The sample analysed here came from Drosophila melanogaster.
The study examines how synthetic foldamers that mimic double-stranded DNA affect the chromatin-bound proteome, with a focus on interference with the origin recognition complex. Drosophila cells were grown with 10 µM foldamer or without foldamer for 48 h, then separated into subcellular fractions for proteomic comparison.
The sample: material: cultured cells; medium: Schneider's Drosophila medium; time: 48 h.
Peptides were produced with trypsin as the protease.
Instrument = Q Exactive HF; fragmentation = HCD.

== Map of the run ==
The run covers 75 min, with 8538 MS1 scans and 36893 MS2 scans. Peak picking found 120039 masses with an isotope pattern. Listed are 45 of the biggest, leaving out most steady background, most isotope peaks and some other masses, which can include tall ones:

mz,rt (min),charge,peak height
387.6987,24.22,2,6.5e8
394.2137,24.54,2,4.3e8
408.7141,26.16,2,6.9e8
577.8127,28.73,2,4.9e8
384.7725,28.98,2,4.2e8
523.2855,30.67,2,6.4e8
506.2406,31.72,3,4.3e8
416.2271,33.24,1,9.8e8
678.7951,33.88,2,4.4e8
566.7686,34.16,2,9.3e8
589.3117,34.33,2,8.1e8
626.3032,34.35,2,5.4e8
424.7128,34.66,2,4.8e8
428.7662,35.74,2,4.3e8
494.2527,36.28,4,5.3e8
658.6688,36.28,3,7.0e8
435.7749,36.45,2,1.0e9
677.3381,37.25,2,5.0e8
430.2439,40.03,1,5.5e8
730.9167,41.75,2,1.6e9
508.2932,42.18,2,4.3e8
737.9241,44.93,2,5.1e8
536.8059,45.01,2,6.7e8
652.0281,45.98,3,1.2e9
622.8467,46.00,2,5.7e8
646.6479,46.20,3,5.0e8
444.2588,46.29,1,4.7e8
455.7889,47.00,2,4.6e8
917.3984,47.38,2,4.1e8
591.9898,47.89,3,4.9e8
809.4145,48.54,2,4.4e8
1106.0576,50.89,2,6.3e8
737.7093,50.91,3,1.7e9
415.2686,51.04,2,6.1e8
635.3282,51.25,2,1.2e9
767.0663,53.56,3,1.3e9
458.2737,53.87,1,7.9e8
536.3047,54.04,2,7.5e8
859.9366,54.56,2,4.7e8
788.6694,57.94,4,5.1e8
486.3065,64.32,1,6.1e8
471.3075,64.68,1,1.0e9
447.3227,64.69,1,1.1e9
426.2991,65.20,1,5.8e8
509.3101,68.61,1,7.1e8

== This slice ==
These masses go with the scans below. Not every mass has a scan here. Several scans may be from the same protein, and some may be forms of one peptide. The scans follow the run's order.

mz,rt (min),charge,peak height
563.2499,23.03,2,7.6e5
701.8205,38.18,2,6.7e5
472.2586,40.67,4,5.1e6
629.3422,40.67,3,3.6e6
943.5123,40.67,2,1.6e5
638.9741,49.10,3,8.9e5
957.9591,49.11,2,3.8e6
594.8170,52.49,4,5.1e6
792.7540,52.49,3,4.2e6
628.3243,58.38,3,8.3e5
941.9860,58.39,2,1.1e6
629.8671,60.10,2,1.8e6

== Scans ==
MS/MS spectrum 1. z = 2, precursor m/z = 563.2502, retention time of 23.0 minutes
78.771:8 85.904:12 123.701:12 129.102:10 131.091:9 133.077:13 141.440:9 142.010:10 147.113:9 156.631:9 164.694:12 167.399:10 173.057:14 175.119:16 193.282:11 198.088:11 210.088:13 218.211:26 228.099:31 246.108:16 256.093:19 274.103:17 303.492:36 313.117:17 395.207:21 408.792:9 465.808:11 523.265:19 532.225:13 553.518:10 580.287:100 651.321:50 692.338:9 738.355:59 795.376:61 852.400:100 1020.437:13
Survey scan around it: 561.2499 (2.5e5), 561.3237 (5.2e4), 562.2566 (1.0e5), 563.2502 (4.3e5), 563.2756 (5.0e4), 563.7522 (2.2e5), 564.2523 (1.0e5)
Peptide call: DGTGGSAGGAGYR
Est. probability: 99%
Ions assigned:
ion	m/z
b2	173.057
y1	175.119
a3	246.108
b3-H2O	256.093
b3	274.103
b4-H2O	313.117
y3	395.207
y5	523.265
y6	580.287
y7	651.321
y8	738.355
y9	795.376
y10	852.400

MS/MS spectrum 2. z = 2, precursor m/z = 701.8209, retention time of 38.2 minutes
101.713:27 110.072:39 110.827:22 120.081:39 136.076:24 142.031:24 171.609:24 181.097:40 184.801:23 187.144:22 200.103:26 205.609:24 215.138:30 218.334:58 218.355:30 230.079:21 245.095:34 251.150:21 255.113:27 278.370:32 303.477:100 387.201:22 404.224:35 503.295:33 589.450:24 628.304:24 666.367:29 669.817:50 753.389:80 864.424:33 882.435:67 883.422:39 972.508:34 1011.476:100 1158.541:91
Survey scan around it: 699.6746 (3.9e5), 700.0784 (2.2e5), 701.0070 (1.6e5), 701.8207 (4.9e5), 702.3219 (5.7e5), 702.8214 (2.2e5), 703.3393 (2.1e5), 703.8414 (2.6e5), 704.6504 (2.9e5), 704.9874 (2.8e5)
Peptide call: M(ox)PFEESYVTQR
Est. probability: 99%
Ions assigned:
ion	m/z
Imm-F	120.081
Imm-Y	136.076
b2-CH4SO	181.097
b2	245.095
y3-NH3	387.201
y3	404.224
y4	503.295
y10 2+	628.304
parent-CH4SO 2+	669.817
y6	753.389
y7-H2O	864.424
y7	882.435
y8	1011.476
y9	1158.541

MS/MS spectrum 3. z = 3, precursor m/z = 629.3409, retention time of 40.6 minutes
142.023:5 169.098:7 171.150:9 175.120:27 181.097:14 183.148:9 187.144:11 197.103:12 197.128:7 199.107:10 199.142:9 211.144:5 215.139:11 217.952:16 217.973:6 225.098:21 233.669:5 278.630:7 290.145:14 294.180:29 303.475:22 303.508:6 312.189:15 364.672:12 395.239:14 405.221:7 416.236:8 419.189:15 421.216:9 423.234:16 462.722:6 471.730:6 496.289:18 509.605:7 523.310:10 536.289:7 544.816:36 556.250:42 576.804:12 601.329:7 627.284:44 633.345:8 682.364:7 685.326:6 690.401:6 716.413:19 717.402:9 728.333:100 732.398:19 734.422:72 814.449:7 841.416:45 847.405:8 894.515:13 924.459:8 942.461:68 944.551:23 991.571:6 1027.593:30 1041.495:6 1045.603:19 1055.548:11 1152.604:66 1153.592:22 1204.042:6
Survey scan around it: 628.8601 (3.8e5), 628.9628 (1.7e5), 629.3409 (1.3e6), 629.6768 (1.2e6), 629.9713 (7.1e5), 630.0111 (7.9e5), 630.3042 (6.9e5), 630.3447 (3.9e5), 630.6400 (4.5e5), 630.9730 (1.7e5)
Peptide call: VVSHPTLPITITAHEDR
Est. probability: 99%
Ions assigned:
ion	m/z
a2	171.150
y1	175.120
int. PT-H2O	181.097
int. LP-CO	183.148
int. TL-CO	187.144
int. SH-CO	197.103
int. TL-H2O	197.128
int. PT	199.107
b2	199.142
int. LP	211.144
int. TL	215.139
int. SH	225.098
y4 2+	278.630
y2	290.145
int. PTL-H2O	294.180
int. PTL	312.189
y6 2+	364.672
a4	395.239
b4-H2O	405.221
b8 2+	416.236
y3	419.189
y7 2+	421.216
b4	423.234
y8-H2O 2+	462.722
y8 2+	471.730
b10 2+	523.310
y4	556.250
y10 2+	576.804
y5	627.284
y11 2+	633.345
b7-H2O	716.413
y6	728.333
y13 2+	732.398
b7	734.422
y7	841.416
y8-H2O	924.459
y8	942.461
b9	944.551
b10-H2O	1027.593
b10	1045.603
y9	1055.548
y10	1152.604

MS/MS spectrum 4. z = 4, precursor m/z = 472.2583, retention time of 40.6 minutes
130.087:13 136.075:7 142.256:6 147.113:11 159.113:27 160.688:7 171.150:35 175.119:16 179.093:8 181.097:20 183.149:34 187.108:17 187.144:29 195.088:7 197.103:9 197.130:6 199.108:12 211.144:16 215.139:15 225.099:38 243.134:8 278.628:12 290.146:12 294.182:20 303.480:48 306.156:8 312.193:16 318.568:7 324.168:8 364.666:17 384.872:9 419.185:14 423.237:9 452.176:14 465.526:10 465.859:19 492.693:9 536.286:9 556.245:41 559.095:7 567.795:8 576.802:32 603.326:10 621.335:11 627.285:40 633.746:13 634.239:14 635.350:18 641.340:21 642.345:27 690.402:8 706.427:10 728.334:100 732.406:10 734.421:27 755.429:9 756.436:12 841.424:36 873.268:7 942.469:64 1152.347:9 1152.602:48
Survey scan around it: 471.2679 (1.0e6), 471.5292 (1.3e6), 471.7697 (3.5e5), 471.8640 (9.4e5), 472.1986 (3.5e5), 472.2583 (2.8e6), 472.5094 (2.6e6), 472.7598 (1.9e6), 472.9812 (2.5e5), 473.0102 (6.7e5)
The same neutral mass as scan 3, at another charge and at about the same time. The peaks in common include scan 3's y5, y6, y6 2+, y7, y8, y10, y10 2+ and y13 2+.
Peptide call: VVSHPTLPITITAHEDR
Est. probability: 99%
Ions assigned:
ion	m/z
int. VS-CO	159.113
a2	171.150
y1	175.119
int. PT-H2O	181.097
int. LP-CO	183.149
int. VS	187.108
int. TL-CO	187.144
int. SH-CO	197.103
int. TL-H2O	197.130
int. PT	199.108
int. LP	211.144
int. TL	215.139
int. SH	225.099
y4 2+	278.628
y2	290.146
int. PTL-H2O	294.182
int. VSH-H2O	306.156
int. PTL	312.193
int. VSH	324.168
y6 2+	364.666
y10 3+	384.872
y3	419.185
b4	423.237
y4	556.245
y10-H2O 2+	567.795
y10 2+	576.802
b6-H2O	603.326
b6	621.335
y5	627.285
a7	706.427
y6	728.334
y13 2+	732.406
b7	734.421
y7	841.424
y8	942.469
y10	1152.602

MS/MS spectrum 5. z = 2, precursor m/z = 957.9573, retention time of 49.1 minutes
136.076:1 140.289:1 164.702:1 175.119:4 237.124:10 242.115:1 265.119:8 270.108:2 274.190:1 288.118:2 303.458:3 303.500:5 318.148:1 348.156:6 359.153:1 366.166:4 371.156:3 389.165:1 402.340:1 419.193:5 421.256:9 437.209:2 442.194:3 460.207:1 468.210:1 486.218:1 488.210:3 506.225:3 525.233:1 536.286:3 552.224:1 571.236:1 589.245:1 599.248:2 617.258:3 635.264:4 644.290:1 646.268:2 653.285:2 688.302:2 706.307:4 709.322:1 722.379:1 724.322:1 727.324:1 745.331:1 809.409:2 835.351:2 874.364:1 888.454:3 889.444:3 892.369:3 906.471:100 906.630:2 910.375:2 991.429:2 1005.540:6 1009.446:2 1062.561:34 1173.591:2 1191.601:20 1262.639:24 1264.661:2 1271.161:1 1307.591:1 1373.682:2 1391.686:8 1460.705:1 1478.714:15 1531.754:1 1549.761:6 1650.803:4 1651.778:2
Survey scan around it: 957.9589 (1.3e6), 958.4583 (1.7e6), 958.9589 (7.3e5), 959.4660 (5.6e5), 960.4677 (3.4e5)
Peptide call: TYTASEAEGVPSSVDFVR
Est. probability: 99%
Ions assigned:
ion	m/z
Imm-Y	136.076
y1	175.119
a2	237.124
b2	265.119
int. ASE-H2O	270.108
y2	274.190
int. ASE	288.118
b3-H2O	348.156
b3	366.166
int. TASE	389.165
b4-H2O	419.193
y3	421.256
b4	437.209
int. PSSVD	486.218
b5-H2O	506.225
y4	536.286
b6-H2O	635.264
b6	653.285
b7-H2O	706.307
y6	722.379
b7	724.322
y7	809.409
b8-H2O	835.351
y8-H2O	888.454
y8-NH3	889.444
b9-H2O	892.369
y8	906.471
b9	910.375
b10-H2O	991.429
y9	1005.540
b10	1009.446
y10	1062.561
y11-H2O	1173.591
y11	1191.601
y12	1262.639
y13-H2O	1373.682
y13	1391.686
y14-H2O	1460.705
y14	1478.714
y15-H2O	1531.754
y15	1549.761
y16	1650.803

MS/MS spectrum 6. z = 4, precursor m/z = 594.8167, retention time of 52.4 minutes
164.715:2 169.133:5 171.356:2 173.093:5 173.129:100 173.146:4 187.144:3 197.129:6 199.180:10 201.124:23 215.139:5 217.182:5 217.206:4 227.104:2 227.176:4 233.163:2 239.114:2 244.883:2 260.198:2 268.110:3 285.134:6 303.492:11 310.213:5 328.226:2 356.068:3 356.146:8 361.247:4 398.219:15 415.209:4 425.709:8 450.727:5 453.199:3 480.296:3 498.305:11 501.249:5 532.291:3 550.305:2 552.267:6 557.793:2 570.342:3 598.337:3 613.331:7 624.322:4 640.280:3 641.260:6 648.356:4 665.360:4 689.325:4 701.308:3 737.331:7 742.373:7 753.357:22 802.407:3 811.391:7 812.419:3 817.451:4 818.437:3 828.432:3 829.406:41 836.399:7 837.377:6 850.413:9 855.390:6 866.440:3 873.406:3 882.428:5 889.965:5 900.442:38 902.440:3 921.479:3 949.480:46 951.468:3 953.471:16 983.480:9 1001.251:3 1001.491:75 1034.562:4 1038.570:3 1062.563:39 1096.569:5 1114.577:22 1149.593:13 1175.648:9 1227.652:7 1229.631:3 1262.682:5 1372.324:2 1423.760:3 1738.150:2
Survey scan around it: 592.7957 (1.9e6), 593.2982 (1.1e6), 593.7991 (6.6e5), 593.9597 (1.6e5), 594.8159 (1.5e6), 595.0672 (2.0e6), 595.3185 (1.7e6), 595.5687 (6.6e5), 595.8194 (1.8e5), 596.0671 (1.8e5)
Peptide call: SLIFHPEEPVLITASEDHTLK
Est. probability: 99%
Ions assigned:
ion	m/z
int. PV-CO	169.133
int. TA	173.093
a2	173.129
int. IT-CO	187.144
int. PV	197.129
int. LI-CO	199.180
b2	201.124
int. IT	215.139
int. PE	227.104
int. LI	227.176
int. HT	239.114
y2	260.198
int. FH	285.134
int. PVL	310.213
int. LIT	328.226
int. PEE	356.146
y3	361.247
int. IFH	398.219
y7 2+	415.209
y8 2+	450.727
int. PEEP	453.199
y4-H2O	480.296
y4	498.305
y9 2+	501.249
int. PEEPV	552.267
y10 2+	557.793
a5	570.342
b5	598.337
y5	613.331
y6	742.373
y7-H2O	811.391
y7	829.406
y8-H2O	882.428
y16 2+	889.965
y8	900.442
y17-H2O 2+	949.480
b8	953.471
y9-H2O	983.480
y9	1001.491
y10-H2O	1096.569
y10	1114.577
b10	1149.593
y11	1227.652
b11	1262.682

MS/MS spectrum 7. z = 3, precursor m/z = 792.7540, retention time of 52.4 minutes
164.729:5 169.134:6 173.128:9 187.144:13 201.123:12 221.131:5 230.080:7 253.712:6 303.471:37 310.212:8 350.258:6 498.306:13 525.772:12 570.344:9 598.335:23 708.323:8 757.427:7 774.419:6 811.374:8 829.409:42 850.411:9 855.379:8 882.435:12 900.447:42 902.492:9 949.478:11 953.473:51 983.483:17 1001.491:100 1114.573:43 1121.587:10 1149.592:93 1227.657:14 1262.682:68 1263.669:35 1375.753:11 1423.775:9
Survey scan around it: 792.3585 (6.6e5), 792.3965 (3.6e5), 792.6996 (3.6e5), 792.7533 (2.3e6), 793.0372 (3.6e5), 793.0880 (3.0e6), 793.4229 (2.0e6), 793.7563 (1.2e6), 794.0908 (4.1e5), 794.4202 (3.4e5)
The same neutral mass as scan 6, at another charge and at about the same time. Shared peaks include that scan's b10, b11, y4, y7, y8, y9, y10 and y11.
Peptide call: SLIFHPEEPVLITASEDHTLK
Est. probability: 99%
Ions assigned:
ion	m/z
a2	173.128
b2	201.123
int. PVL	310.212
y4	498.306
b9 2+	525.772
a5	570.344
b5	598.335
b14 2+	774.419
y7	829.409
y8-H2O	882.435
y8	900.447
y17-H2O 2+	949.478
b8	953.473
y9-H2O	983.483
y9	1001.491
y10	1114.573
b10	1149.592
y11	1227.657
b11	1262.682
b12	1375.753
y13	1423.775

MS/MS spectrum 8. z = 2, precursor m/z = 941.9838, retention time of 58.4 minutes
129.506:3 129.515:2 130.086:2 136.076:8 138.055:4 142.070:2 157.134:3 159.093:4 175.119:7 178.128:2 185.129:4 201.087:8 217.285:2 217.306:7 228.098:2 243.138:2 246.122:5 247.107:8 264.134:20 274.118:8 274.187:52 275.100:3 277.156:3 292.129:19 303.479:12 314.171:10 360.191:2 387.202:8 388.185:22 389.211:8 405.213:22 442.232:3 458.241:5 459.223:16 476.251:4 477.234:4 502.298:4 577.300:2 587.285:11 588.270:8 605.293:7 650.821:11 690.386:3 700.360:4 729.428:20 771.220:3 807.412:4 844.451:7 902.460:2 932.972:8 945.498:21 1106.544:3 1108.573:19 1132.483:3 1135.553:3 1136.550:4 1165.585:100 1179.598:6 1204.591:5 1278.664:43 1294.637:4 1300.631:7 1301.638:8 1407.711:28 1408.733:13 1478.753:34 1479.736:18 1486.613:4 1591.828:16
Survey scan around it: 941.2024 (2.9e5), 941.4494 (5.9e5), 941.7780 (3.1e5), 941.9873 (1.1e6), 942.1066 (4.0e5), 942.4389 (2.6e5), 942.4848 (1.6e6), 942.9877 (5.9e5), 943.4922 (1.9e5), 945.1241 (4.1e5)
Peptide call: QYLAEIGYTDNIIDVR
Est. probability: 99%
Ions assigned:
ion	m/z
Imm-Y	136.076
int. LA-CO	157.134
y1	175.119
int. LA	185.129
int. AE	201.087
a2	264.134
b2-H2O	274.118
y2	274.187
b2-NH3	275.100
int. YL	277.156
b2	292.129
int. LAE	314.171
b3-H2O	387.202
b3-NH3	388.185
y3	389.211
b3	405.213
b4-H2O	458.241
b4-NH3	459.223
b4	476.251
int. YLAE	477.234
y4	502.298
a5	577.300
b5-H2O	587.285
b5-NH3	588.270
b5	605.293
b6-H2O	700.360
y6	729.428
y7	844.451
parent-H2O 2+	932.972
y8	945.498
y9	1108.573
y10	1165.585
y11	1278.664
y12	1407.711
y13	1478.753
y14	1591.828

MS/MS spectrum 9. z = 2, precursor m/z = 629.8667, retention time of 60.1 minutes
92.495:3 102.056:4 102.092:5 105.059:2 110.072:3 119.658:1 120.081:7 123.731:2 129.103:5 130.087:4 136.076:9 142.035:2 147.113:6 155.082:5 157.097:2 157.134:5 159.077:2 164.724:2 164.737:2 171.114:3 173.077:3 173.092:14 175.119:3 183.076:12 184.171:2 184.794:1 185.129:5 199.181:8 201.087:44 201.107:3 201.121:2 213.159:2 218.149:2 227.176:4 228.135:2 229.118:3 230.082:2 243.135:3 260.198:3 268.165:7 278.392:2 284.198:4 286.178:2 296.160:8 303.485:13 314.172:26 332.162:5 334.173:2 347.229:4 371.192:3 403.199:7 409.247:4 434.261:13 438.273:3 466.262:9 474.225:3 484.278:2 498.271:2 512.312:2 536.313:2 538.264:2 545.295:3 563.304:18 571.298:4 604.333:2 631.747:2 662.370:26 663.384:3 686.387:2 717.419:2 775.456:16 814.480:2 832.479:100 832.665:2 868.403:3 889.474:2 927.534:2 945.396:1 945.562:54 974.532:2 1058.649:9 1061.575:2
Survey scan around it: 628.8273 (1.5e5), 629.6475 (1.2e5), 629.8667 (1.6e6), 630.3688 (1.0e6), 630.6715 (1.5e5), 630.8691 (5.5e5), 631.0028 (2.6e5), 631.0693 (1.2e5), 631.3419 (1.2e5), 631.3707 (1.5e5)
Peptide call: EAILGLVESSLK
Est. probability: 99%
Ions assigned:
ion	m/z
a1	102.056
y1-H2O	129.103
y1-NH3	130.087
y1	147.113
int. AI-CO	157.134
int. LG	171.114
a2	173.092
b2-H2O	183.076
int. AI	185.129
int. IL-CO	199.181
b2	201.087
int. LV	213.159
int. IL	227.176
int. VE	229.118
y2	260.198
int. ILG	284.198
a3	286.178
b3-H2O	296.160
b3	314.172
y3	347.229
b4-H2O	409.247
y4	434.261
b5-H2O	466.262
b5	484.278
y5-H2O	545.295
y5	563.304
y6	662.370
y7	775.456
y8	832.479
y9	945.562
y10	1058.649

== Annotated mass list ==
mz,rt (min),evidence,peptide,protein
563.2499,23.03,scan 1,DGTGGSAGGAGYR,Cka
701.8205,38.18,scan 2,M(ox)PFEESYVTQR,Tcs3
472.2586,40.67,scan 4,VVSHPTLPITITAHEDR,Cka
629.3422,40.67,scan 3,VVSHPTLPITITAHEDR,Cka
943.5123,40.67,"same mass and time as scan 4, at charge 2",VVSHPTLPITITAHEDR,Cka
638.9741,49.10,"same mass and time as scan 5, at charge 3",TYTASEAEGVPSSVDFVR,Cka
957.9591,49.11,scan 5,TYTASEAEGVPSSVDFVR,Cka
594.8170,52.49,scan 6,SLIFHPEEPVLITASEDHTLK,Cka
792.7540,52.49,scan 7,SLIFHPEEPVLITASEDHTLK,Cka
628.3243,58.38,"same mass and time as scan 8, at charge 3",QYLAEIGYTDNIIDVR,Cka
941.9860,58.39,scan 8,QYLAEIGYTDNIIDVR,Cka
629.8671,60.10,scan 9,EAILGLVESSLK,Tcs3

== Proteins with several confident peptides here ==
- Scans 1, 3, 4, 5, 6, 7 and 8: 5 peptides of Connector of kinase to AP-1, isoform E (Cka, D3DML3). These scans cover residues 219-234, 409-421, 439-459, 576-593 and 639-655 of its 749 residues.
- Scans 2 and 9: 2 peptides of Probable tRNA N6-adenosine threonylcarbamoyltransferase (Tcs3, Q9VV41). These scans cover residues 51-62 and 324-334 of its 347 residues.